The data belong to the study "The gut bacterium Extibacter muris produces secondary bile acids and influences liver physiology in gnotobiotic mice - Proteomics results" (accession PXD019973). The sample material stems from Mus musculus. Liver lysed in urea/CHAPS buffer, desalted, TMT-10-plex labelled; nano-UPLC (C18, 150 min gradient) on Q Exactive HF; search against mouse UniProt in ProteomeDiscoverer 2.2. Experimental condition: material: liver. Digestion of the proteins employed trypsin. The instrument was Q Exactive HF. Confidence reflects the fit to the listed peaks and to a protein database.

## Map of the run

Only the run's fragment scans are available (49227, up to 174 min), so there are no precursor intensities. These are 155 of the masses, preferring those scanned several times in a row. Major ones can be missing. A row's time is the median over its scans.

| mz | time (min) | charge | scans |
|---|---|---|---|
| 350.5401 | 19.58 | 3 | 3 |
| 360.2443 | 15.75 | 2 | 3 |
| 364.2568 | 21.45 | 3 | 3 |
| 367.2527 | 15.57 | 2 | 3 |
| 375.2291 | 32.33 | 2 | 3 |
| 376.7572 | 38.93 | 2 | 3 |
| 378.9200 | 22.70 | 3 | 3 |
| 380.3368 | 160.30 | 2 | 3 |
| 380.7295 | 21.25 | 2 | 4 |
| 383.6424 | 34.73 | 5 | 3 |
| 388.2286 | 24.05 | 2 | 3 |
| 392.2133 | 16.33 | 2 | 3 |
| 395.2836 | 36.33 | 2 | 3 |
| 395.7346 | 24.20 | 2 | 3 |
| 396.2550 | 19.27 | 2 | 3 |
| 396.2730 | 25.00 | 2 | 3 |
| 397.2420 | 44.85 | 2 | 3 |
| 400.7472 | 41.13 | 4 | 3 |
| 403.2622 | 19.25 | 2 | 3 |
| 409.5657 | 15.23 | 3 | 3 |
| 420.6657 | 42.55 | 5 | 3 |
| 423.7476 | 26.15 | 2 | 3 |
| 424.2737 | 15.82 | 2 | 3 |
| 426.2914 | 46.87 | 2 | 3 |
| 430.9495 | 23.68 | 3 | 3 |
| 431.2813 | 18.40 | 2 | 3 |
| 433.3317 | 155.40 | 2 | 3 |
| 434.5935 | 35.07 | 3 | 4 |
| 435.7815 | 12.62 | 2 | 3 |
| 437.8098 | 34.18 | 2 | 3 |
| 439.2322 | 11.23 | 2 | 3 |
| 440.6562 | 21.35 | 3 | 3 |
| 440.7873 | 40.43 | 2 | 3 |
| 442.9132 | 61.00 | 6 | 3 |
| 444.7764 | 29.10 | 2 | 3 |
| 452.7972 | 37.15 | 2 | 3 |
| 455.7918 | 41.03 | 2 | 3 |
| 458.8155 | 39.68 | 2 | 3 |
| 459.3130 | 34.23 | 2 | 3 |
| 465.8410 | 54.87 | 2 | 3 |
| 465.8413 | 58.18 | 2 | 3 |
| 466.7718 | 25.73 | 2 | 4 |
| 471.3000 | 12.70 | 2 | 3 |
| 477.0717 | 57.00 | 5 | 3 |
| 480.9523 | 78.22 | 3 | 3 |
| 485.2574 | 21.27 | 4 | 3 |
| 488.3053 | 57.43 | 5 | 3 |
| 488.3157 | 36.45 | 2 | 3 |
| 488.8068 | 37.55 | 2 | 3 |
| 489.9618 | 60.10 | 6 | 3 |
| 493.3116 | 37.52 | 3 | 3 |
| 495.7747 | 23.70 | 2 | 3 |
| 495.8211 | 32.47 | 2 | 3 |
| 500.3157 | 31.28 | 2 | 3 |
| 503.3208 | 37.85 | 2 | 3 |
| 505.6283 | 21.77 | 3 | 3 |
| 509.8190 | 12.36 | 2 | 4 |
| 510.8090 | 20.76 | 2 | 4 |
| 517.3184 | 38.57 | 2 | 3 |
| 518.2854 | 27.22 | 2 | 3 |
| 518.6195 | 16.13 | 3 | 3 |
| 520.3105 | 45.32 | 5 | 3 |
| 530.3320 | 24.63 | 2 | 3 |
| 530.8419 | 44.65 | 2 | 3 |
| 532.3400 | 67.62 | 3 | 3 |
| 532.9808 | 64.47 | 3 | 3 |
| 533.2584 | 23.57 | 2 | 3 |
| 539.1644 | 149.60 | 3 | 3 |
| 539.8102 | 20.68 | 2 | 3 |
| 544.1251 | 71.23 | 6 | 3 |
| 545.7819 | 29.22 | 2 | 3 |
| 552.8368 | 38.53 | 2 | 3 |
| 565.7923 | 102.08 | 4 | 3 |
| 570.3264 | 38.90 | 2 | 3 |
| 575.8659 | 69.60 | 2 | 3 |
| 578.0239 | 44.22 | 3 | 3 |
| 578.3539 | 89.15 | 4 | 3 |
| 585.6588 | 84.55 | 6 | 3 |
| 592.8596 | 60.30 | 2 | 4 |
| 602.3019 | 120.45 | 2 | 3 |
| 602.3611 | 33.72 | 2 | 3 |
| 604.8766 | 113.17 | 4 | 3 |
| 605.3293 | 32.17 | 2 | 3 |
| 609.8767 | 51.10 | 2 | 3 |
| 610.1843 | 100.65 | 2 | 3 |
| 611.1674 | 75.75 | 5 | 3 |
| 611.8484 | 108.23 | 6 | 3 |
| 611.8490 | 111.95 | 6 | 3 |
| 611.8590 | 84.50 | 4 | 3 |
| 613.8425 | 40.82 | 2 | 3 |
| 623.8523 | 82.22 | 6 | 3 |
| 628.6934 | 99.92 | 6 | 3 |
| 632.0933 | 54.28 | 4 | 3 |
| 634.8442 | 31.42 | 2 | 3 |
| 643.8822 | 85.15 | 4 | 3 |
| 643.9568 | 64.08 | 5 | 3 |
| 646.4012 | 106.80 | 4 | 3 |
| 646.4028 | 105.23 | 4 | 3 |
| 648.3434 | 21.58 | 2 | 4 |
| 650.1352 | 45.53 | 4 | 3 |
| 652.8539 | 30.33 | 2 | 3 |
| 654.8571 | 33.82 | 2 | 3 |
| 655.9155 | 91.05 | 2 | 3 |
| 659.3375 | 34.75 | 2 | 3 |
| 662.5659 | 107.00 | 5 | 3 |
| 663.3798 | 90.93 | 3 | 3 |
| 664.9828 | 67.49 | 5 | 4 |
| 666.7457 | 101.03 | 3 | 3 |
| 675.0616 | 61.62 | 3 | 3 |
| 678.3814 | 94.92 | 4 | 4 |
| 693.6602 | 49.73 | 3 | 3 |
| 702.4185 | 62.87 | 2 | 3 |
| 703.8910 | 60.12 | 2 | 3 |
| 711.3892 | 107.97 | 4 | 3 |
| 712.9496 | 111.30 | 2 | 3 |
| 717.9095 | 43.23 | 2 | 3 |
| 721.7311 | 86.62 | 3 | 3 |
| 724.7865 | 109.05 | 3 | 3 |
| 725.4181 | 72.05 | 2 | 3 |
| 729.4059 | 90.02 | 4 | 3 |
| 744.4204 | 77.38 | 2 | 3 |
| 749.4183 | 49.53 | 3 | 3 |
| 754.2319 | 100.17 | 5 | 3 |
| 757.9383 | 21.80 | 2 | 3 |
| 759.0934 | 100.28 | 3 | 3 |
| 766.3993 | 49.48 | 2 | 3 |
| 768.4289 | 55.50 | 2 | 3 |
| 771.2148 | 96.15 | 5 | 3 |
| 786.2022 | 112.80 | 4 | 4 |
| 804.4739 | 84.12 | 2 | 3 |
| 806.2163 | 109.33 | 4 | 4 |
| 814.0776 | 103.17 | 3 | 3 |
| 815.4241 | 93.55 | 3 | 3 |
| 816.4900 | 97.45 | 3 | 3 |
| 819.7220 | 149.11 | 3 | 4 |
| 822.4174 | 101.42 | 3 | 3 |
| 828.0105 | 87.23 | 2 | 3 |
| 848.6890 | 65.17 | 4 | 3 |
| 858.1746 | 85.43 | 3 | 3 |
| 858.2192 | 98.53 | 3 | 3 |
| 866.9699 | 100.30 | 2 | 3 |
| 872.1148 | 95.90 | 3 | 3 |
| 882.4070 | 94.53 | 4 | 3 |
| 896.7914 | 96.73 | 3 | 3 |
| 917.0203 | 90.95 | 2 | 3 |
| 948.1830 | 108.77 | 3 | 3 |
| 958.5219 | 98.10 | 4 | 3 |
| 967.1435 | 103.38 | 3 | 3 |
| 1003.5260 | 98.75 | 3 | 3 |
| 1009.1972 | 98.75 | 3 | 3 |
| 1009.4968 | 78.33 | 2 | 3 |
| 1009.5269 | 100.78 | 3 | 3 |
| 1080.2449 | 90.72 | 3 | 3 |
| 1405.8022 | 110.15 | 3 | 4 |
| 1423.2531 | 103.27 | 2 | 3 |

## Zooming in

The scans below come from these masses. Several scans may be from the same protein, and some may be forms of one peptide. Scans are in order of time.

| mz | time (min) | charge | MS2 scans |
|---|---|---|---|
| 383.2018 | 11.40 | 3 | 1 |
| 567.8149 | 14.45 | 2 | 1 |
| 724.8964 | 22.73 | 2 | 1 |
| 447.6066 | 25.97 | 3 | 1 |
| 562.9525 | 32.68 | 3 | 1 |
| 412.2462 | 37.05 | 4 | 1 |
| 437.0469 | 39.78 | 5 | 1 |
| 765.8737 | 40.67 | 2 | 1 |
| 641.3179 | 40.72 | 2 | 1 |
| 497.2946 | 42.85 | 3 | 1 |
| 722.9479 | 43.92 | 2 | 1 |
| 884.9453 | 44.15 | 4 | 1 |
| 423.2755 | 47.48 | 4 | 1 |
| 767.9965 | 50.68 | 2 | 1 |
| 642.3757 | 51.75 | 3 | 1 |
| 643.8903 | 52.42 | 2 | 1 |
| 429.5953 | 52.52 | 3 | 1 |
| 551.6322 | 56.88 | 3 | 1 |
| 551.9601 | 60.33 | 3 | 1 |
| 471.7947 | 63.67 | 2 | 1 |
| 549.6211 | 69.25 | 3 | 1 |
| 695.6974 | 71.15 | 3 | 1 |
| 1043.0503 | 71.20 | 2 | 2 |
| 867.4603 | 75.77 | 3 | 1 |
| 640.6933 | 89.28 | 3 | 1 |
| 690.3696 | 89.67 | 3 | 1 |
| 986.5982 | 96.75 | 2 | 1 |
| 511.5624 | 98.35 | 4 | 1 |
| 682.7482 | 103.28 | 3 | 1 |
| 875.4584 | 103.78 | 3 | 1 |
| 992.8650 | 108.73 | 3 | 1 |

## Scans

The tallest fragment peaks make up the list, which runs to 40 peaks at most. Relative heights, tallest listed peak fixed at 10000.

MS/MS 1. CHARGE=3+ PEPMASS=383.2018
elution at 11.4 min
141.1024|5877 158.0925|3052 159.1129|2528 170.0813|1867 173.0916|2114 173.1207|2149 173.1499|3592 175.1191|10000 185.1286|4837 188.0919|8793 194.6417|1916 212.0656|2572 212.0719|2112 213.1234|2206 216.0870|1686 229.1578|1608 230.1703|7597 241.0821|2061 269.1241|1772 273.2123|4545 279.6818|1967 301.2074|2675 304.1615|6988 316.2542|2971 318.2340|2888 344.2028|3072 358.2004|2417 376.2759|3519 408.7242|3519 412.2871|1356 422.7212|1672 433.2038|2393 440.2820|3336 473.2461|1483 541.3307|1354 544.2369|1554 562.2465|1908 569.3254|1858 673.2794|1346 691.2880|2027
Possible sequences:
1. [+229.1629]-AREEEER, very high, 99%
From: Arginine and glutamate-rich protein 1 (Arglu1, Q3UL36) (or a close relative)
Fragment matches: {"158.0925": "y1-NH3", "175.1191": "y1", "229.1578": "b2++", "230.1703": "intact tag", "273.2123": "a1", "301.2074": "b1", "304.1615": "y2", "358.2004": "b4++", "422.7212": "b5++", "433.2038": "y3", "440.2820": "b2-NH3", "544.2369": "y4-H2O", "562.2465": "y4", "569.3254": "b3-NH3", "673.2794": "y5-H2O", "691.2880": "y5"}

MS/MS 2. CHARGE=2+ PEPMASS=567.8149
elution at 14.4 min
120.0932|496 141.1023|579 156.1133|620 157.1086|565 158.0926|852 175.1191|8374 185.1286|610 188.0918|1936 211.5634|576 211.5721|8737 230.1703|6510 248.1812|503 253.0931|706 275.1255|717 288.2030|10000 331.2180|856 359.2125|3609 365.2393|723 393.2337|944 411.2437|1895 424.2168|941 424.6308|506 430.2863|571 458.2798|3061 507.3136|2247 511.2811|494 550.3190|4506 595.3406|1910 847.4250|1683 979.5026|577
Possible sequences:
1. [+229.1629]-EVHHDIR, high, 95%
From: Coxsackievirus and adenovirus receptor homolog (Cxadr, P97792)
Fragment matches: {"157.1086": "y1-H2O", "158.0926": "y1-NH3", "175.1191": "y1", "230.1703": "intact tag", "253.0931": "internal HD", "275.1255": "internal HH", "288.2030": "y2", "331.2180": "a1", "359.2125": "b1", "424.2168": "b5++", "430.2863": "a2", "458.2798": "b2", "595.3406": "b3", "847.4250": "b5"}

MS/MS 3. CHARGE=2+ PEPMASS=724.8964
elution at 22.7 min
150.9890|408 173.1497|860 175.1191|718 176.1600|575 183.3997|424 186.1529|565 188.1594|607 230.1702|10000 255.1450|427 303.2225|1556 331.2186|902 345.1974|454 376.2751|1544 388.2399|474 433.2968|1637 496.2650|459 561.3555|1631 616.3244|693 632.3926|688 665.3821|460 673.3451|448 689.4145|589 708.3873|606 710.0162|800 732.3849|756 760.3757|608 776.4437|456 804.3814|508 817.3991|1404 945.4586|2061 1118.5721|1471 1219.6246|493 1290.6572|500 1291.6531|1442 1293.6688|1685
Possible sequences:
1. [+229.1629]-TGGGGGGSGAGAGK[+229.1629], very high, 99%
From: CCAAT/enhancer-binding protein alpha (Cebpa, P53566)
Fragment matches: {"230.1702": "intact tag", "303.2225": "a1", "331.2186": "b1", "376.2751": "y1", "388.2399": "b2", "433.2968": "y2", "561.3555": "y4", "616.3244": "b6", "632.3926": "y5", "673.3451": "b7", "689.4145": "y6", "732.3849": "a8", "760.3757": "b8", "776.4437": "y7", "817.3991": "b9", "945.4586": "b11", "1118.5721": "y13"}

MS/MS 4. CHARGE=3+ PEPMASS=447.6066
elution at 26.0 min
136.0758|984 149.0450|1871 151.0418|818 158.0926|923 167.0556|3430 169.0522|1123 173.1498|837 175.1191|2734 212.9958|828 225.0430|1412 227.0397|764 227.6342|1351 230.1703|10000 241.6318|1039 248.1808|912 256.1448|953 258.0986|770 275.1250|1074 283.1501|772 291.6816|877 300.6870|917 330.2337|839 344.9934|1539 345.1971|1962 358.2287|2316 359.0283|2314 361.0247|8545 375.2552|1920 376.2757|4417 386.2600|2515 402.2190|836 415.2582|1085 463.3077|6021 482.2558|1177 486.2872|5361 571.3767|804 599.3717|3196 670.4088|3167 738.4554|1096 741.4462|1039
Possible sequences:
1. [+229.1629]-QQLAAHSK[+229.1629], very high, 99%
From: Tight junction protein 2 (Tjp2, Q9Z0U1)
Fragment matches: {"230.1703": "intact tag", "291.6816": "y3-H2O++", "300.6870": "y3++", "330.2337": "a1", "358.2287": "b1", "376.2757": "y1", "463.3077": "y2", "486.2872": "b2", "571.3767": "a3", "599.3717": "b3", "670.4088": "b4", "741.4462": "b5"}

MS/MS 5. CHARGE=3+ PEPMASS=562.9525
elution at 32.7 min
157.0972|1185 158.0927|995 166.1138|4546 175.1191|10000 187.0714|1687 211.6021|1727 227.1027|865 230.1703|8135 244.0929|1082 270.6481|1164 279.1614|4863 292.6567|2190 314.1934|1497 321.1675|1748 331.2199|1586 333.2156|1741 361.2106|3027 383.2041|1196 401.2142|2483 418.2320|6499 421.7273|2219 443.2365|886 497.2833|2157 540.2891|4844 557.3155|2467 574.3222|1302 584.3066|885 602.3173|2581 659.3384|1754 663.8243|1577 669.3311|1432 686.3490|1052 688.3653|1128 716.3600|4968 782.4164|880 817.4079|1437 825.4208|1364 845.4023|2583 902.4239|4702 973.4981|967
Possible sequences:
1. [+229.1629]-MGPSGGEGVEPERR, very high, 99%
From: LIM and SH3 domain protein 1 (Lasp1, Q61792)
Fragment matches: {"157.0972": "internal GV", "158.0927": "y1-NH3", "166.1138": "y2++", "175.1191": "y1", "187.0714": "internal GE", "227.1027": "internal EP", "230.1703": "intact tag", "244.0929": "internal GGE", "270.6481": "y4-NH3++", "279.1614": "y4++", "314.1934": "y2-NH3", "331.2199": "y2", "333.2156": "a1", "361.2106": "b1", "383.2041": "internal PER", "418.2320": "b2", "421.7273": "y7++", "443.2365": "y3-NH3", "540.2891": "y4-NH3", "557.3155": "y4", "574.3222": "a4", "584.3066": "b4-H2O", "602.3173": "b4", "659.3384": "b5", "663.8243": "y13++", "669.3311": "y5-NH3", "688.3653": "a6", "716.3600": "b6", "817.4079": "a7", "825.4208": "y7-NH3", "845.4023": "b7", "902.4239": "b8"}

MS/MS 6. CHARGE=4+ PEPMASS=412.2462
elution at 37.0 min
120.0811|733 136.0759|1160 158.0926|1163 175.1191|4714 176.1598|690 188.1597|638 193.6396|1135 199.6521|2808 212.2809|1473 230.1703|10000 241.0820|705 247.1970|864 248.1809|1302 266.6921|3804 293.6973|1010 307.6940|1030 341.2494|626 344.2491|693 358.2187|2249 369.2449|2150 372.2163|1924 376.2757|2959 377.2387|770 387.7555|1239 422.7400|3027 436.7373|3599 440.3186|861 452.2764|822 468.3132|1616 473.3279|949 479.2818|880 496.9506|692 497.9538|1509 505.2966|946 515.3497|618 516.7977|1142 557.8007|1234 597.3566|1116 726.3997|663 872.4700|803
Possible sequences:
1. [+229.1629]-RVEEELEK[+229.1629]R, very high, 99%
From: Arginine and glutamate-rich protein 1 (Arglu1, Q3UL36)
Fragment matches: {"158.0926": "y1-NH3", "175.1191": "y1", "193.6396": "b1++", "230.1703": "intact tag", "266.6921": "y2++", "307.6940": "b3++", "372.2163": "b4++", "387.7555": "y4++", "436.7373": "b5++", "452.2764": "y5++", "468.3132": "b2-NH3", "515.3497": "y2-NH3", "516.7977": "y6++", "557.8007": "b7++", "597.3566": "b3-NH3", "726.3997": "b4-NH3", "872.4700": "b5"}

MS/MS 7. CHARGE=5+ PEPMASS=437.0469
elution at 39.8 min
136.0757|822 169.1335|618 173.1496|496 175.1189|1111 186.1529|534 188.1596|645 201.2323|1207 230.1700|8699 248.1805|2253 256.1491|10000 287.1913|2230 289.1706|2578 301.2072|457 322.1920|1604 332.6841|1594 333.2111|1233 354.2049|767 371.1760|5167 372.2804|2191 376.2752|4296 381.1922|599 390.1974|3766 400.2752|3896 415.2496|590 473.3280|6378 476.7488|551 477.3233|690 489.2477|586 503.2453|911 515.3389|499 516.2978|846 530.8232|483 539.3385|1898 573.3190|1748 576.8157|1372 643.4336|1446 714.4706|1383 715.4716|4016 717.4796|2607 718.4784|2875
Possible sequences:
1. [+229.1629]-RYDDPEVQK[+229.1629]DTK[+229.1629], very high, 99%
From: Stress-70 protein, mitochondrial (Hspa9, P38647)
Fragment matches: {"136.0757": "imm. Y", "230.1700": "intact tag", "332.6841": "b3++", "376.2752": "y1", "381.1922": "b4-H2O++", "390.1974": "b4++", "477.3233": "y2", "503.2453": "b6++", "530.8232": "y5-NH3++", "539.3385": "y5++"}

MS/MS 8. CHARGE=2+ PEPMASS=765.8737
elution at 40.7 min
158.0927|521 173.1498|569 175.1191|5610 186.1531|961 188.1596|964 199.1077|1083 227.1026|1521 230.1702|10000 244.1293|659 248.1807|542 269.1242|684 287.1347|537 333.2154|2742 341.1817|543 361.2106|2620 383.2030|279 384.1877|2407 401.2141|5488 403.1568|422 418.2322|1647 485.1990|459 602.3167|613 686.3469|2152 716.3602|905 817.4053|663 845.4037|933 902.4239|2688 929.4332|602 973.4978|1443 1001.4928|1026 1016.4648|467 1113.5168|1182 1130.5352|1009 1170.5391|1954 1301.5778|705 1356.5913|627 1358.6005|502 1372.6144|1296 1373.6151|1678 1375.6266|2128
Compared with scan 5, the neutral mass is about 156.10 Da lighter. The peaks in common include that scan's b1, b2, b4, b6, b7, b8 and y1. Moved by the same mass: that scan's y4 to 401.2141 (y3 here).
Possible sequences:
1. [+229.1629]-MGPSGGEGVEPER, very high, 99%
From: LIM and SH3 domain protein 1 (Lasp1, Q61792)
Fragment matches: {"158.0927": "y1-NH3", "175.1191": "y1", "199.1077": "internal EP-CO", "227.1026": "internal EP", "230.1702": "intact tag", "287.1347": "y2-NH3", "333.2154": "a1", "361.2106": "b1", "383.2030": "y3-H2O", "384.1877": "y3-NH3", "401.2141": "y3", "418.2322": "b2", "485.1990": "internal PSGGEG", "602.3167": "b4", "686.3469": "y6", "716.3602": "b6", "817.4053": "a7", "845.4037": "b7", "902.4239": "b8", "929.4332": "y9", "973.4978": "a9", "1001.4928": "b9", "1016.4648": "y10", "1113.5168": "y11", "1130.5352": "b10", "1170.5391": "y12"}

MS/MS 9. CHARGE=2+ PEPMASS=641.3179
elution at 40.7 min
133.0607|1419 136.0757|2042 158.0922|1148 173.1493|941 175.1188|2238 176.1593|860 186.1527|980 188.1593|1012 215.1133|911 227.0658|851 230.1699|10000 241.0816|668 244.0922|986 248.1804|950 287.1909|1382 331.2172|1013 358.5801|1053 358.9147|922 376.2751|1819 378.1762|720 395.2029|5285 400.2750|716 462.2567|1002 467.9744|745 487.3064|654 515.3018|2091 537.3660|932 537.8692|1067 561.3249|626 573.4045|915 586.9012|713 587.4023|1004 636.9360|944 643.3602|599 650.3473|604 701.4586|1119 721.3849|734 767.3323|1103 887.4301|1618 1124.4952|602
Possible sequences:
1. [+229.1629]-GLDQEDYGR, very high, 99%
From: Tight junction protein 2 (Tjp2, Q9Z0U1)
Fragment matches: {"136.0757": "imm. Y", "158.0922": "y1-NH3", "175.1188": "y1", "215.1133": "y2-NH3", "230.1699": "intact tag", "287.1909": "b1", "378.1762": "y3-NH3", "395.2029": "y3", "400.2750": "b2", "487.3064": "a3", "515.3018": "b3", "643.3602": "b4", "767.3323": "y6", "887.4301": "b6"}

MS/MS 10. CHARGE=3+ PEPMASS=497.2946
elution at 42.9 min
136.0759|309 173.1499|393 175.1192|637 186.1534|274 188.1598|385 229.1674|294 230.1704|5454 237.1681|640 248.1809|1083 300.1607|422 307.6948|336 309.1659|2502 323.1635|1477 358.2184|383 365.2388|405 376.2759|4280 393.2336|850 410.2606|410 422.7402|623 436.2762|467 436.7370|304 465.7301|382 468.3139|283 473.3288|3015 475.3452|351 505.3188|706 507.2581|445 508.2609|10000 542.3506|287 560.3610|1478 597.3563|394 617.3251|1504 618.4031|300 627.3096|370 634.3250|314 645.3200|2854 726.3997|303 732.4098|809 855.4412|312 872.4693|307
Compared with scan 6, this peptide measures about 156.09 Da lighter. Recurring here: that scan's b3++, b5 and b5++.
Possible sequences:
1. [+229.1629]-RVEEELEK[+229.1629], very high, 98%
From: Arginine and glutamate-rich protein 1 (Arglu1, Q3UL36)
Fragment matches: {"230.1704": "intact tag", "307.6948": "b3++", "376.2759": "y1", "436.7370": "b5++", "468.3139": "b2-NH3", "505.3188": "y2", "597.3563": "b3-NH3", "618.4031": "y3", "726.3997": "b4-NH3", "855.4412": "b5-NH3", "872.4693": "b5"}

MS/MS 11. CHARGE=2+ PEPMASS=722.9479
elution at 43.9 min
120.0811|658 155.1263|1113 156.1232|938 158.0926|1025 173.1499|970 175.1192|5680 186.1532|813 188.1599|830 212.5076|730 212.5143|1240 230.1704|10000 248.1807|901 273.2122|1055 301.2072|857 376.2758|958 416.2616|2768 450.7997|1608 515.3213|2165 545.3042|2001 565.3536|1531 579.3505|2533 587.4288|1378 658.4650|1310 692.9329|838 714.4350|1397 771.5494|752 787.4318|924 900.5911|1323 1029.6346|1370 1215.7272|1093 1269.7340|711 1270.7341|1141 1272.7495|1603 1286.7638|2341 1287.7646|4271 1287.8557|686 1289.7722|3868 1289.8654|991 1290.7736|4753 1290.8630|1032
Possible sequences:
1. [+229.1629]-AK[+229.1629]LEEQLR, high, 90%
From: GrpE protein homolog 1, mitochondrial (Grpel1, Q99LP6)
Fragment matches: {"158.0926": "y1-NH3", "175.1192": "y1", "230.1704": "intact tag", "273.2122": "a1", "301.2072": "b1", "416.2616": "y3", "450.7997": "b4++", "515.3213": "b5++", "545.3042": "y4", "579.3505": "b6++", "658.4650": "b2", "714.4350": "p-NH3++", "771.5494": "b3", "787.4318": "y6", "900.5911": "b4", "1029.6346": "b5"}

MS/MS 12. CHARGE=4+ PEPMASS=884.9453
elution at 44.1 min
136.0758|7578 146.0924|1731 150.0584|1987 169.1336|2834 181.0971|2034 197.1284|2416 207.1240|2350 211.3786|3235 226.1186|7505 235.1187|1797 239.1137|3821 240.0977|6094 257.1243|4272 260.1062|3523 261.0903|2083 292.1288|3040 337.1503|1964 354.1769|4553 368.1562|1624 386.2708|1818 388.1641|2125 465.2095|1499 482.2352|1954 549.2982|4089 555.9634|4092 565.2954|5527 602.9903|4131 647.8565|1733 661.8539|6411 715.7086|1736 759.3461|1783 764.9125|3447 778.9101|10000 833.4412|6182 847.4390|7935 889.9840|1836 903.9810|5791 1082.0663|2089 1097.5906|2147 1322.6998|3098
Possible sequences:
1. [+229.1629]-RPTEQQQPQPHHIPTSAPVYQQPQQQQM, high, 90%
From: LIM and SH3 domain protein 1 (Lasp1, Q61792)
Fragment matches: {"136.0758": "imm. Y", "150.0584": "y1", "169.1336": "internal PV-CO", "197.1284": "internal PV", "207.1240": "internal PH-CO", "226.1186": "internal QP", "235.1187": "internal PH", "257.1243": "internal QQ", "260.1062": "y2-H2O", "261.0903": "y2-NH3", "292.1288": "internal YQ", "354.1769": "internal QQP", "386.2708": "b1", "388.1641": "y3-H2O", "482.2352": "internal QQQP", "549.2982": "b7++", "565.2954": "b12+++", "602.9903": "b13+++", "661.8539": "b9++", "759.3461": "y6", "778.9101": "b11++", "847.4390": "b12++", "903.9810": "b13++", "1082.0663": "b17++", "1097.5906": "b7", "1322.6998": "b9"}

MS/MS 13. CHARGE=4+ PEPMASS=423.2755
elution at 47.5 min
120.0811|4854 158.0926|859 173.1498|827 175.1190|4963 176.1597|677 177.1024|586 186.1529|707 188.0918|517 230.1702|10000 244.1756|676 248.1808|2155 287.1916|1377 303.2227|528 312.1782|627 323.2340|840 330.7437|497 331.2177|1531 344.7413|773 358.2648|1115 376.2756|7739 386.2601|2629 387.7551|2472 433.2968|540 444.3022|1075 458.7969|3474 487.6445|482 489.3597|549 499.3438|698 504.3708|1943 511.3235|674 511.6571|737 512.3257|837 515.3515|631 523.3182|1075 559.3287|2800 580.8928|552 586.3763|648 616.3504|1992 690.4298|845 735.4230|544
Possible sequences:
1. [+229.1629]-TK[+229.1629]LDELK[+229.1629]R, very high, 98%
From: Nucleobindin-1 (Nucb1, Q02819)
Fragment matches: {"158.0926": "y1-NH3", "175.1190": "y1", "230.1702": "intact tag", "303.2227": "a1", "323.2340": "y3++", "331.2177": "b1", "344.7413": "b2++", "387.7551": "y4++", "458.7969": "b4++", "515.3515": "y2-NH3", "523.3182": "b5++", "586.3763": "internal K[+229.1629]LD"}

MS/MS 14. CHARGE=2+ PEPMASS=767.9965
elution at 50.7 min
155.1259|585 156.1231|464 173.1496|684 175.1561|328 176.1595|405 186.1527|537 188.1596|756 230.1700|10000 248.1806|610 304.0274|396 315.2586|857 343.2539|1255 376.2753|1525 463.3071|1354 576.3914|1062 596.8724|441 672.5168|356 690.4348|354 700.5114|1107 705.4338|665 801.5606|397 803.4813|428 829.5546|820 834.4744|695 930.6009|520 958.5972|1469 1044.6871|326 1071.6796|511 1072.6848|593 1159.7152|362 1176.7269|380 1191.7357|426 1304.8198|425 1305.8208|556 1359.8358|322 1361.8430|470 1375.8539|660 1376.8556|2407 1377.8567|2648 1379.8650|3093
Possible sequences:
1. [+229.1629]-LK[+229.1629]EEISK[+229.1629] isolated at M+1, very high, 99%
From: Stress-70 protein, mitochondrial (Hspa9, P38647)
Fragment matches: {"230.1700": "intact tag", "315.2586": "a1", "343.2539": "b1", "376.2753": "y1", "463.3071": "y2", "576.3914": "y3", "672.5168": "a2", "700.5114": "b2", "705.4338": "y4", "801.5606": "a3", "829.5546": "b3", "834.4744": "y5", "930.6009": "a4", "958.5972": "b4", "1071.6796": "b5", "1072.6848": "b5 13C", "1191.7357": "y6"}

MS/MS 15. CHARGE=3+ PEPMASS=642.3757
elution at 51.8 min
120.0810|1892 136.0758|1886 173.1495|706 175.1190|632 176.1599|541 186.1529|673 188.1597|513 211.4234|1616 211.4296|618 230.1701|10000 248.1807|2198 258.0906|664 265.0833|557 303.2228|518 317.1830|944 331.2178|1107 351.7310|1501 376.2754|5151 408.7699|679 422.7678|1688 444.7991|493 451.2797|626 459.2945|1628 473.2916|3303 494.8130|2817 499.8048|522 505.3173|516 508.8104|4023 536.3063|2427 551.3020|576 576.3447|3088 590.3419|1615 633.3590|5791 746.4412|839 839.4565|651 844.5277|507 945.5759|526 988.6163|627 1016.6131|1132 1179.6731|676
Possible sequences:
1. [+229.1629]-AK[+229.1629]GETAYLPC[+57.0215]K[+229.1629], very high, 99%
From: Coxsackievirus and adenovirus receptor homolog (Cxadr, P97792)
Fragment matches: {"136.0758": "imm. Y", "230.1701": "intact tag", "258.0906": "internal PC[+57.0215]", "317.1830": "y3++", "376.2754": "y1", "422.7678": "b4++", "473.2916": "b5++", "499.8048": "b6-H2O++", "508.8104": "b6++", "536.3063": "y2", "590.3419": "b7++", "633.3590": "y3", "746.4412": "y4", "844.5277": "b4", "945.5759": "b5", "988.6163": "a6", "1016.6131": "b6", "1179.6731": "b7"}

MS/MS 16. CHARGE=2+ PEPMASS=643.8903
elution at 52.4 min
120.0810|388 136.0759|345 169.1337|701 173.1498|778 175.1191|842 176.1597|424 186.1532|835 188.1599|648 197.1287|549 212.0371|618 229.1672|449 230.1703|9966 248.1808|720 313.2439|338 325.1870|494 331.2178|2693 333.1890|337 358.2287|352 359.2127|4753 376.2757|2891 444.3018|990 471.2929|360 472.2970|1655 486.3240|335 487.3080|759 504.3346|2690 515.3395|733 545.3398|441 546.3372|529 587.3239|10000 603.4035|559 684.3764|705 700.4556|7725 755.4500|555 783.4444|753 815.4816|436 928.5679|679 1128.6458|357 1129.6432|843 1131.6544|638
Possible sequences:
1. [+229.1629]-ELDPVQK[+229.1629], very high, 99%
From: ATP synthase peripheral stalk subunit F6, mitochondrial (Atp5pf, P97450)
Fragment matches: {"169.1337": "internal PV-CO", "197.1287": "internal PV", "230.1703": "intact tag", "325.1870": "internal PVQ", "331.2178": "a1", "359.2127": "b1", "376.2757": "y1", "444.3018": "a2", "472.2970": "b2", "486.3240": "y2-H2O", "487.3080": "y2-NH3", "504.3346": "y2", "587.3239": "b3", "603.4035": "y3", "684.3764": "b4", "700.4556": "y4", "755.4500": "a5", "783.4444": "b5", "815.4816": "y5", "928.5679": "y6"}

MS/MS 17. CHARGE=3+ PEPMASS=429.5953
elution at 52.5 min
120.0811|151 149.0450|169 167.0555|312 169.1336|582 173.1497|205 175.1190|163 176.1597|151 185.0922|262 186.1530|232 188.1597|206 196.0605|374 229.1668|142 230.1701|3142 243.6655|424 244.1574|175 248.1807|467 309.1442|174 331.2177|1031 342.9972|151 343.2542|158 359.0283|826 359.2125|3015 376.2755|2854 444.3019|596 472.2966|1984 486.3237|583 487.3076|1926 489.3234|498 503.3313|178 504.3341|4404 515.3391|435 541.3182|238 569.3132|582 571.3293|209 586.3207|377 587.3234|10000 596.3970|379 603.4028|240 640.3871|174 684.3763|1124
The same neutral mass as scan 16, in a different charge state and at about the same time. Shared peaks include scan 16's b1, b2, b3, b4, y1, y2 and y3.
Possible sequences:
1. [+229.1629]-ELDPVQK[+229.1629], very high, 99%
From: ATP synthase peripheral stalk subunit F6, mitochondrial (Atp5pf, P97450)
Fragment matches: {"230.1701": "intact tag", "244.1574": "y2-NH3++", "331.2177": "a1", "359.2125": "b1", "376.2755": "y1", "444.3019": "a2", "472.2966": "b2", "486.3237": "y2-H2O", "487.3076": "y2-NH3", "504.3341": "y2", "569.3132": "b3-H2O", "587.3234": "b3", "603.4028": "y3", "684.3763": "b4"}

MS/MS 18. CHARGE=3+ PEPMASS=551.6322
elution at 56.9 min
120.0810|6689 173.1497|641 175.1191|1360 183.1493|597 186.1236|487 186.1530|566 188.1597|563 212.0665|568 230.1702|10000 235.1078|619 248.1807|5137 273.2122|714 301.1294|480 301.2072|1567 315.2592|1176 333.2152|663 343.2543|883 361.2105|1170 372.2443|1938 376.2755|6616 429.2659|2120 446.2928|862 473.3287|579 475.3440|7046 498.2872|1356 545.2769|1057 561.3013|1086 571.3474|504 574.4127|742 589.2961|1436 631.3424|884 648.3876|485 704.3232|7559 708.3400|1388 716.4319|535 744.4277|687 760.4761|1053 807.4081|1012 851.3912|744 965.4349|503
Possible sequences:
1. [+229.1629]-AAGC[+57.0215]DFNNVVK[+229.1629], very high, 99%
From: 2-iminobutanoate/2-iminopropanoate deaminase (Rida, P52760)
Fragment matches: {"120.0810": "imm. F", "230.1702": "intact tag", "273.2122": "a1", "301.2072": "b1", "372.2443": "b2", "376.2755": "y1", "429.2659": "b3", "475.3440": "y2", "561.3013": "a4", "574.4127": "y3", "589.2961": "b4", "704.3232": "b5", "851.3912": "b6", "965.4349": "b7"}

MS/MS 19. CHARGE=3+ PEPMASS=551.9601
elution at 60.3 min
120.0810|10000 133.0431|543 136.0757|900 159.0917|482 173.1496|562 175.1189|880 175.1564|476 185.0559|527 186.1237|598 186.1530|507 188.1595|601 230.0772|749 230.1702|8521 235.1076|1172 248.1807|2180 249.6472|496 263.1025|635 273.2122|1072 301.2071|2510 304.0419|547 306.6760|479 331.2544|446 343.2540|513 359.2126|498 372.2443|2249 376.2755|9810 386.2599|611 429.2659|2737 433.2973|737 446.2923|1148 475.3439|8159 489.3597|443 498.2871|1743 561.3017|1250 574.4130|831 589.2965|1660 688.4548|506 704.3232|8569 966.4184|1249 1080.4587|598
Relative to scan 18, this peptide measures about 0.98 Da heavier. Shared peaks include that scan's b1, b2, b3, b4, b5, y1, y2 and y3. Shifted by that mass: scan 18's b7 to 966.4184.
Possible sequences:
1. [+229.1629]-AAGC[+57.0215]DFN[+0.9840]NVVK[+229.1629], very high, 98%
From: 2-iminobutanoate/2-iminopropanoate deaminase (Rida, P52760)
Fragment matches: {"120.0810": "imm. F", "133.0431": "imm. C(cam)", "230.0772": "internal N[+0.9840]N", "230.1702": "intact tag", "235.1076": "internal DF-CO", "263.1025": "internal DF", "273.2122": "a1", "301.2071": "b1", "372.2443": "b2", "376.2755": "y1", "429.2659": "b3", "475.3439": "y2", "561.3017": "a4", "574.4130": "y3", "589.2965": "b4", "688.4548": "y4", "704.3232": "b5", "966.4184": "b7", "1080.4587": "b8"}

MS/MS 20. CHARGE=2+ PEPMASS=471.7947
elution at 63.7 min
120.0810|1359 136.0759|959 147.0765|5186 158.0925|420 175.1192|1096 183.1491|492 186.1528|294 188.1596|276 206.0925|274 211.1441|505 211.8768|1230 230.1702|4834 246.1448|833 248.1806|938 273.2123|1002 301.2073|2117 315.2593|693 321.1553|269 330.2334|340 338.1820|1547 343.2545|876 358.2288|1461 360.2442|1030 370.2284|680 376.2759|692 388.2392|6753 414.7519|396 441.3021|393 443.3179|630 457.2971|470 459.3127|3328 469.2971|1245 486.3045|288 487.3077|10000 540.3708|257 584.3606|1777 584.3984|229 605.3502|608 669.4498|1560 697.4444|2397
Possible sequences:
1. [+229.1629]-ASVPLVQ, very high, 98%
From: Pyridoxal phosphate homeostasis protein (Plpbp, Q9Z2Y8)
Fragment matches: {"147.0765": "y1", "183.1491": "internal PL-CO", "211.1441": "internal PL", "230.1702": "intact tag", "246.1448": "y2", "273.2123": "a1", "301.2073": "b1", "360.2442": "a2", "370.2284": "b2-H2O", "388.2392": "b2", "459.3127": "a3", "469.2971": "b3-H2O", "487.3077": "b3", "584.3606": "b4", "669.4498": "a5", "697.4444": "b5"}

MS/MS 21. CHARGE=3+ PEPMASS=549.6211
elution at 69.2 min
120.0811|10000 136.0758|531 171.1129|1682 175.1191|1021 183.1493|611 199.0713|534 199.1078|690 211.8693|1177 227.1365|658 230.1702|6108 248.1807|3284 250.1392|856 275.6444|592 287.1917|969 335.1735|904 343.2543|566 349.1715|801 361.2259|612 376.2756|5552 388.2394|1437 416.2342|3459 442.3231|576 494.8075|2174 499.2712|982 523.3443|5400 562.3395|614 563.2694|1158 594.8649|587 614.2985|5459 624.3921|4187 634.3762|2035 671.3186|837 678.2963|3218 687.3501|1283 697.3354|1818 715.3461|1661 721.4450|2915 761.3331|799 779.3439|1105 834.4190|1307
Possible sequences:
1. [+229.1629]-GEM[+15.9949]DTFPTFK[+229.1629], very high, 99%
From: ATP synthase peripheral stalk subunit F6, mitochondrial (Atp5pf, P97450)
Fragment matches: {"120.0811": "imm. F", "171.1129": "internal PT-CO", "199.1078": "internal PT", "230.1702": "intact tag", "287.1917": "b1", "361.2259": "y4++", "376.2756": "y1", "388.2394": "a2", "416.2342": "b2", "499.2712": "b3-CH4SO", "523.3443": "y2", "563.2694": "b3", "614.2985": "b4-CH4SO", "624.3921": "y3", "678.2963": "b4", "715.3461": "b5-CH4SO", "721.4450": "y4", "761.3331": "b5-H2O", "779.3439": "b5"}

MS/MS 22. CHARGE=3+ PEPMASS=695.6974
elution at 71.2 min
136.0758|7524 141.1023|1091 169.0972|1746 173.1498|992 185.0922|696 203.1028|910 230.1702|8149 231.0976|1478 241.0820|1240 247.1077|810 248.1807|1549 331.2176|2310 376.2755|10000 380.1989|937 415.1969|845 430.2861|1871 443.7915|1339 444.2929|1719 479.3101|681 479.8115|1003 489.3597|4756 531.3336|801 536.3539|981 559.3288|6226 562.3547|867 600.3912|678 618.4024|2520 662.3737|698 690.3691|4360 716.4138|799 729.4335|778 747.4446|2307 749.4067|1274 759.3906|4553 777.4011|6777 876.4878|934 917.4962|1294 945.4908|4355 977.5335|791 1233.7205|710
Possible sequences:
1. [+229.1629]-TVEMSPAYTEEELK[+229.1629], very high, 99%
From: Nucleobindin-1 (Nucb1, Q02819)
Fragment matches: {"136.0758": "imm. Y", "141.1023": "internal PA-CO", "169.0972": "internal PA", "185.0922": "internal SP", "203.1028": "internal TE-CO", "230.1702": "intact tag", "231.0976": "internal TE", "331.2176": "b1", "376.2755": "y1", "430.2861": "b2", "489.3597": "y2", "531.3336": "a3", "559.3288": "b3", "600.3912": "y3-H2O", "618.4024": "y3", "662.3737": "a4", "690.3691": "b4", "729.4335": "y4-H2O", "747.4446": "y4", "749.4067": "a5", "759.3906": "b5-H2O", "777.4011": "b5", "876.4878": "y5", "917.4962": "a7", "945.4908": "b7", "977.5335": "y6"}

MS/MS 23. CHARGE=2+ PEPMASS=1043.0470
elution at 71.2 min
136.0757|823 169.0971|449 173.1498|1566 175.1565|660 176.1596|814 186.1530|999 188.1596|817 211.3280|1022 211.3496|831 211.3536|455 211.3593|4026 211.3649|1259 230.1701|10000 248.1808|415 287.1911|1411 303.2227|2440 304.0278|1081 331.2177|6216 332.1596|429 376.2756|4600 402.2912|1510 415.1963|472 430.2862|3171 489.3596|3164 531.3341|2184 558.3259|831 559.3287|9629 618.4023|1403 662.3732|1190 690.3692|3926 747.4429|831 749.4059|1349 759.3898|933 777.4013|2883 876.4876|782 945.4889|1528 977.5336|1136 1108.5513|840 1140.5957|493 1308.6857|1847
The same neutral mass as scan 22, at another charge and at about the same time. The peaks in common include scan 22's b5, b7, y1, y2, y3, y4, y5 and y6.
Possible sequences:
1. [+229.1629]-TVEMSPAYTEEELK[+229.1629], very high, 99%
From: Nucleobindin-1 (Nucb1, Q02819)
Fragment matches: {"136.0757": "imm. Y", "169.0971": "internal PA", "230.1701": "intact tag", "303.2227": "a1", "331.2177": "b1", "332.1596": "internal PAY", "376.2756": "y1", "402.2912": "a2", "430.2862": "b2", "489.3596": "y2", "531.3341": "a3", "559.3287": "b3", "618.4023": "y3", "662.3732": "a4", "690.3692": "b4", "747.4429": "y4", "749.4059": "a5", "759.3898": "b5-H2O", "777.4013": "b5", "876.4876": "y5", "945.4889": "b7", "977.5336": "y6", "1108.5513": "b8", "1140.5957": "y7", "1308.6857": "y9"}

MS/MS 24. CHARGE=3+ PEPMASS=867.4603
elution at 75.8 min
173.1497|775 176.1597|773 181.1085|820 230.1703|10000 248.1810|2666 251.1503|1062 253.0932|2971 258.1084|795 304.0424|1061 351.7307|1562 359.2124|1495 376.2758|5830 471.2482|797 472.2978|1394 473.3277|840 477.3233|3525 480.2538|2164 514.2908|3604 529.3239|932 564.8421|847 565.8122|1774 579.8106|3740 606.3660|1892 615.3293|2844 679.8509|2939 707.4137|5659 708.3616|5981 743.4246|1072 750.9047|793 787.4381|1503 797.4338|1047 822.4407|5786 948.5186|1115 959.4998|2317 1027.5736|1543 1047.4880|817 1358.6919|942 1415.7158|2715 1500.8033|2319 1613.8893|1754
Possible sequences:
1. [+229.1629]-ERVEAVNMAEGIIHDTETK[+229.1629], very high, 99%
From: Stress-70 protein, mitochondrial (Hspa9, P38647)
Fragment matches: {"230.1703": "intact tag", "251.1503": "internal IH", "253.0932": "internal HD", "258.1084": "internal AEG", "359.2124": "b1", "376.2758": "y1", "471.2482": "y6-H2O++", "477.3233": "y2", "480.2538": "y6++", "514.2908": "b7++", "579.8106": "b8++", "606.3660": "y3", "615.3293": "b9++", "679.8509": "b10++", "707.4137": "y4", "708.3616": "b11++", "743.4246": "b4", "797.4338": "b5-NH3", "822.4407": "y5", "959.4998": "y6", "1027.5736": "b7", "1358.6919": "b10", "1415.7158": "b11"}

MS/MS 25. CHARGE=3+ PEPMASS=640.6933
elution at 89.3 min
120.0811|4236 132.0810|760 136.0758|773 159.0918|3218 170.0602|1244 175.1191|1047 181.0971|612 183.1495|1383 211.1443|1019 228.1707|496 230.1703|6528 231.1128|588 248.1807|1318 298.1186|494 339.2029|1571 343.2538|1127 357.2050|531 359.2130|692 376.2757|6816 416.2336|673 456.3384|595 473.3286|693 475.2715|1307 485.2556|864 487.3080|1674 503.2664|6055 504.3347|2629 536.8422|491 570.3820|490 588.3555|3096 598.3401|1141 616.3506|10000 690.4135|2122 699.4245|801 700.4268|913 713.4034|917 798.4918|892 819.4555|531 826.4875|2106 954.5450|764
Possible sequences:
1. [+229.1629]-EGSLPLQFEWQK[+229.1629], very high, 99%
From: Coxsackievirus and adenovirus receptor homolog (Cxadr, P97792)
Fragment matches: {"120.0811": "imm. F", "159.0918": "imm. W", "183.1495": "internal LP-CO", "211.1443": "internal LP", "230.1703": "intact tag", "339.2029": "internal PLQ", "359.2130": "b1", "376.2757": "y1", "416.2336": "b2", "475.2715": "a3", "485.2556": "b3-H2O", "487.3080": "y2-NH3", "503.2664": "b3", "504.3347": "y2", "588.3555": "a4", "598.3401": "b4-H2O", "616.3506": "b4", "690.4135": "y3", "713.4034": "b5", "798.4918": "a6", "819.4555": "y4", "826.4875": "b6", "954.5450": "b7"}

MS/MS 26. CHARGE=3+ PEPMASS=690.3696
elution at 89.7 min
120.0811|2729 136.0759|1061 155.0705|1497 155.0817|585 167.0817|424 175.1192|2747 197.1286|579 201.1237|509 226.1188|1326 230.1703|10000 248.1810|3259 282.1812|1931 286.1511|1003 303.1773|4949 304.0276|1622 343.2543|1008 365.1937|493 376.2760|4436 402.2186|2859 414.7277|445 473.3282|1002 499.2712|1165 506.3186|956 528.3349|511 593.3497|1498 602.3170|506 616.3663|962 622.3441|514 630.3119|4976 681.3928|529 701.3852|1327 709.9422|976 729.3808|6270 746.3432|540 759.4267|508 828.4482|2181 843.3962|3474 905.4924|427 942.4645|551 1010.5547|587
Possible sequences:
1. [+229.1629]-GDPMVVLSVVPGAAEDQR, very high, 99%
From: Thioredoxin domain-containing protein 15 (Txndc15, Q6P6J9)
Fragment matches: {"155.0817": "internal PG", "175.1192": "y1", "197.1286": "internal VP", "201.1237": "internal LS", "226.1188": "internal PGA", "230.1703": "intact tag", "286.1511": "y2-NH3", "303.1773": "y2", "402.2186": "b2", "499.2712": "b3", "602.3170": "a4", "630.3119": "b4", "701.3852": "a5", "729.3808": "b5", "746.3432": "y7", "828.4482": "b6", "843.3962": "y8", "942.4645": "y9", "1010.5547": "b8-H2O"}

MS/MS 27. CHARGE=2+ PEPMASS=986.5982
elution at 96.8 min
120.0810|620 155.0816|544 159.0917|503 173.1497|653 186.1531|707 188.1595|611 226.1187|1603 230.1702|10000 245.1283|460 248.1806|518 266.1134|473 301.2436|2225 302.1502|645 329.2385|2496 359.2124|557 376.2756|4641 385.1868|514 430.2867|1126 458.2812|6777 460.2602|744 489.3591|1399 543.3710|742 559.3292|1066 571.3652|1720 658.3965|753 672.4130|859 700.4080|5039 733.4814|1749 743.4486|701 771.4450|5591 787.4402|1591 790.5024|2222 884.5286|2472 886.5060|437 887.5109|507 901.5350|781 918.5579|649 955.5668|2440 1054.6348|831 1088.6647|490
Possible sequences:
1. [+229.1629]-VEIEAIAVQGPFIK[+229.1629], very high, 99%
From: 2-iminobutanoate/2-iminopropanoate deaminase (Rida, P52760)
Fragment matches: {"120.0810": "imm. F", "155.0816": "internal GP", "230.1702": "intact tag", "245.1283": "internal PF", "301.2436": "a1", "302.1502": "internal GPF", "329.2385": "b1", "376.2756": "y1", "430.2867": "a2", "458.2812": "b2", "489.3591": "y2", "543.3710": "a3", "571.3652": "b3", "672.4130": "a4", "700.4080": "b4", "733.4814": "y4", "743.4486": "a5", "771.4450": "b5", "790.5024": "y5", "884.5286": "b6", "901.5350": "y6-NH3", "918.5579": "y6", "955.5668": "b7", "1054.6348": "b8", "1088.6647": "y8"}

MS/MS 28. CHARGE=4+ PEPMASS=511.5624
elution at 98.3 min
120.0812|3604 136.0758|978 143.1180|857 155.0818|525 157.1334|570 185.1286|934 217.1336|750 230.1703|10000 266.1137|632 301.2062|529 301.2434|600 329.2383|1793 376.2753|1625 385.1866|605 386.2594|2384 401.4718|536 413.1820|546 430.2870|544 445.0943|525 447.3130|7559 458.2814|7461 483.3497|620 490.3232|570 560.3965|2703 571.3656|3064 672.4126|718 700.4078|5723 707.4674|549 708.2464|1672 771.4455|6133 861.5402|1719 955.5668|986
Relative to scan 27, the neutral mass is about 71.04 Da heavier. Recurring here: that scan's b1, b2, b3, b4, b5 and b7. Moved by the same mass: scan 27's y1 to 447.3130 (y2 here), y2 to 560.3965 (y3 here), y5 to 861.5402 (y6 here).
Possible sequences:
1. [+229.1629]-VEIEAIAVQGPFIK[+229.1629]A, very high, 99%
From: 2-iminobutanoate/2-iminopropanoate deaminase (Rida, P52760)
Fragment matches: {"120.0812": "imm. F", "155.0818": "internal GP", "157.1334": "internal AI-CO", "185.1286": "internal AI", "230.1703": "intact tag", "301.2434": "a1", "329.2383": "b1", "430.2870": "a2", "447.3130": "y2", "458.2814": "b2", "560.3965": "y3", "571.3656": "b3", "672.4126": "y11++", "700.4078": "b4", "707.4674": "y4", "771.4455": "b5", "861.5402": "y6", "955.5668": "b7"}

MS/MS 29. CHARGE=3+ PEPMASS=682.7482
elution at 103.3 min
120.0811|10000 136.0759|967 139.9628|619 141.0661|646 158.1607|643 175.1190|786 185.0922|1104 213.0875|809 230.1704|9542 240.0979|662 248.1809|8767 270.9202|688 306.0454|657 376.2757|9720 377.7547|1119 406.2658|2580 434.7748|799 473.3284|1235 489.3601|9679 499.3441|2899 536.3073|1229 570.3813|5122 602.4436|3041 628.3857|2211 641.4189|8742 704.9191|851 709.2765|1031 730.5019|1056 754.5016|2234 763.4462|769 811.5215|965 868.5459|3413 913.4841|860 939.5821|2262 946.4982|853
Possible sequences:
1. [+229.1629]-IGVAAIGGAFTEQILK[+229.1629], very high, 99%
From: NADP-dependent malic enzyme (Me1, P06801)
Fragment matches: {"120.0811": "imm. F", "230.1704": "intact tag", "376.2757": "y1", "489.3601": "y2", "499.3441": "b3", "570.3813": "b4", "602.4436": "y3", "641.4189": "b5", "730.5019": "y4", "754.5016": "b6", "811.5215": "b7", "868.5459": "b8", "939.5821": "b9"}

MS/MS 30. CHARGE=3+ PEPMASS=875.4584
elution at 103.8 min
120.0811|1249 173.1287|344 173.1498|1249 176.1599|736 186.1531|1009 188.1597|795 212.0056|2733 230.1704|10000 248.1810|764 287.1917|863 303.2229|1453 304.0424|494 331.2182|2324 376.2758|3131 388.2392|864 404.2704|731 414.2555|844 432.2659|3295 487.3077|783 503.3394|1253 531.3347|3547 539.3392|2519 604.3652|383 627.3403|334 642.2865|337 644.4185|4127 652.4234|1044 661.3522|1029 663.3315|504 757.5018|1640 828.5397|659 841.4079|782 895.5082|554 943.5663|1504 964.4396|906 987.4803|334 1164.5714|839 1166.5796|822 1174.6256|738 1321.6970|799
Possible sequences:
1. [+229.1629]-TTVLLADMNDFGTVNEIYK[+229.1629] and a sodium ion in place of a proton (+21.982 Da), position not fixed by the fragments, high, 90%
From: 2-iminobutanoate/2-iminopropanoate deaminase (Rida, P52760)
Fragment matches: {"120.0811": "imm. F", "230.1704": "intact tag", "303.2229": "a1", "331.2182": "b1", "376.2758": "y1", "404.2704": "a2", "414.2555": "b2-H2O", "432.2659": "b2", "503.3394": "a3", "531.3347": "b3", "539.3392": "y2", "644.4185": "b4", "652.4234": "y3", "661.3522": "y9++", "757.5018": "b5", "828.5397": "b6", "841.4079": "y12++", "943.5663": "b7", "1174.6256": "y8", "1321.6970": "y9"}

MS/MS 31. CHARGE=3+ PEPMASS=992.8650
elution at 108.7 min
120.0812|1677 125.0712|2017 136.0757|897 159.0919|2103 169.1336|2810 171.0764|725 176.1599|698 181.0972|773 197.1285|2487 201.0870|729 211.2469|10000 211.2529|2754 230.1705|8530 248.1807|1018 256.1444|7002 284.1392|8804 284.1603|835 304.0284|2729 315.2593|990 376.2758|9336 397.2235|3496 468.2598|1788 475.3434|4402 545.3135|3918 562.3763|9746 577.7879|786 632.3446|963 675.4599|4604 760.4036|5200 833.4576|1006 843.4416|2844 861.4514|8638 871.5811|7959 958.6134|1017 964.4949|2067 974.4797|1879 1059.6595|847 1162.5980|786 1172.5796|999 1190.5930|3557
Possible sequences:
1. [+229.1629]-LSDSQTMPTPWLAEMTSPVISVK[+229.1629], very high, 99%
From: Coxsackievirus and adenovirus receptor homolog (Cxadr, P97792)
Fragment matches: {"159.0919": "imm. W", "169.1336": "internal PV-CO", "197.1285": "internal PV", "201.0870": "internal AE", "230.1705": "intact tag", "256.1444": "internal PW-CO", "284.1392": "internal PW", "284.1603": "internal SPV", "315.2593": "a1", "376.2758": "y1", "397.2235": "internal PWL", "468.2598": "internal PWLA", "475.3434": "y2", "545.3135": "b3", "562.3763": "y3", "632.3446": "b4", "675.4599": "y4", "760.4036": "b5", "833.4576": "a6", "843.4416": "b6-H2O", "861.4514": "b6", "871.5811": "y6", "958.6134": "y7", "974.4797": "b7-H2O", "1059.6595": "y8", "1162.5980": "a9", "1172.5796": "b9-H2O", "1190.5930": "b9"}

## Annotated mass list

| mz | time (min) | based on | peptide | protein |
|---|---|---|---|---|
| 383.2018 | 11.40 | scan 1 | [+229.1629]-AREEEER | Arglu1 (or a close relative) |
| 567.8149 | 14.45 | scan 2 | [+229.1629]-EVHHDIR | Cxadr |
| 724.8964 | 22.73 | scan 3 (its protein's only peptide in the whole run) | [+229.1629]-TGGGGGGSGAGAGK[+229.1629] | Cebpa (rests on one peptide) |
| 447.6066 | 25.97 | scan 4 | [+229.1629]-QQLAAHSK[+229.1629] | Tjp2 |
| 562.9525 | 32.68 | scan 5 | [+229.1629]-MGPSGGEGVEPERR | Lasp1 |
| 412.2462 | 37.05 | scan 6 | [+229.1629]-RVEEELEK[+229.1629]R | Arglu1 |
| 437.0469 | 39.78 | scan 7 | [+229.1629]-RYDDPEVQK[+229.1629]DTK[+229.1629] | Hspa9 |
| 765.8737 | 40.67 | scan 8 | [+229.1629]-MGPSGGEGVEPER | Lasp1 |
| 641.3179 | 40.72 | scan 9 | [+229.1629]-GLDQEDYGR | Tjp2 |
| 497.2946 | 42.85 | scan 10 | [+229.1629]-RVEEELEK[+229.1629] | Arglu1 |
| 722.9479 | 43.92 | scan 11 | [+229.1629]-AK[+229.1629]LEEQLR | Grpel1 |
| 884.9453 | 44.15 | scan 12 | [+229.1629]-RPTEQQQPQPHHIPTSAPVYQQPQQQQM | Lasp1 |
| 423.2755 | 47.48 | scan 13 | [+229.1629]-TK[+229.1629]LDELK[+229.1629]R | Nucb1 |
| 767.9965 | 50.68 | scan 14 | [+229.1629]-LK[+229.1629]EEISK[+229.1629] isolated at M+1 | Hspa9 |
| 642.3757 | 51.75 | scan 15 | [+229.1629]-AK[+229.1629]GETAYLPC[+57.0215]K[+229.1629] | Cxadr |
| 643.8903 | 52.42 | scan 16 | [+229.1629]-ELDPVQK[+229.1629] | Atp5pf |
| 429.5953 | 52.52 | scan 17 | [+229.1629]-ELDPVQK[+229.1629] | Atp5pf |
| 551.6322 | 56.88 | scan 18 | [+229.1629]-AAGC[+57.0215]DFNNVVK[+229.1629] | Rida |
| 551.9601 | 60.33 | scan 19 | [+229.1629]-AAGC[+57.0215]DFN[+0.9840]NVVK[+229.1629] | Rida |
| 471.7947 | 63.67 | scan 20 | [+229.1629]-ASVPLVQ | Plpbp |
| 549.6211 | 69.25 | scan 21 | [+229.1629]-GEM[+15.9949]DTFPTFK[+229.1629] | Atp5pf |
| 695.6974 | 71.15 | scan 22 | [+229.1629]-TVEMSPAYTEEELK[+229.1629] | Nucb1 |
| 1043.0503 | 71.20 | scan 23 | [+229.1629]-TVEMSPAYTEEELK[+229.1629] | Nucb1 |
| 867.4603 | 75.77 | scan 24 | [+229.1629]-ERVEAVNMAEGIIHDTETK[+229.1629] | Hspa9 |
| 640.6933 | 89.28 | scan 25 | [+229.1629]-EGSLPLQFEWQK[+229.1629] | Cxadr |
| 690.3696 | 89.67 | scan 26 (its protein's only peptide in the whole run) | [+229.1629]-GDPMVVLSVVPGAAEDQR | Txndc15 (rests on one peptide) |
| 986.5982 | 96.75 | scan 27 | [+229.1629]-VEIEAIAVQGPFIK[+229.1629] | Rida |
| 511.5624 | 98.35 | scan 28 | [+229.1629]-VEIEAIAVQGPFIK[+229.1629]A | Rida |
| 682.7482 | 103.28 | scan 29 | [+229.1629]-IGVAAIGGAFTEQILK[+229.1629] | Me1 |
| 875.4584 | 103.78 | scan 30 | [+229.1629]-TTVLLADMNDFGTVNEIYK[+229.1629], carrying a sodium ion in place of a proton (+21.982 Da) at an undetermined site | Rida |
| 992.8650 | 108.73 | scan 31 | [+229.1629]-LSDSQTMPTPWLAEMTSPVISVK[+229.1629] | Cxadr |

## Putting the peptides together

- Scans 1, 6 and 10: 3 peptides of Arginine and glutamate-rich protein 1 (Arglu1, Q3UL36). These scans cover residues 139-147 and 187-193 of its 271 residues. 1 of the peptides could also come from a close relative.
- Scans 2, 15, 25 and 31: 4 peptides of Coxsackievirus and adenovirus receptor homolog (Cxadr, P97792). These scans cover residues 32-42, 166-200 and 272-278 of its 365 residues.
- Scans 4 and 9: 2 peptides of Tight junction protein 2 (Tjp2, Q9Z0U1). These scans cover residues 177-185 and 1145-1152 of its 1167 residues.
- Scans 5, 8 and 12: 3 peptides of LIM and SH3 domain protein 1 (Lasp1, Q61792). These scans cover residues 131-144 and 154-181 of its 263 residues.
- Scans 7, 14 and 24: 3 peptides of Stress-70 protein, mitochondrial (Hspa9, P38647). These scans cover residues 127-138, 577-595 and 611-617 of its 679 residues.
- Scans 13, 22 and 23: 2 peptides of Nucleobindin-1 (Nucb1, Q02819). These scans cover residues 97-104 and 334-347 of its 459 residues.
- Scans 16, 17 and 21: 2 peptides of ATP synthase peripheral stalk subunit F6, mitochondrial (Atp5pf, P97450). These scans cover residues 35-41 and 85-94 of its 108 residues.
- Scans 18, 19, 27, 28 and 30: 4 peptides of 2-iminobutanoate/2-iminopropanoate deaminase (Rida, P52760). These scans cover residues 68-97 and 121-135 of its 135 residues.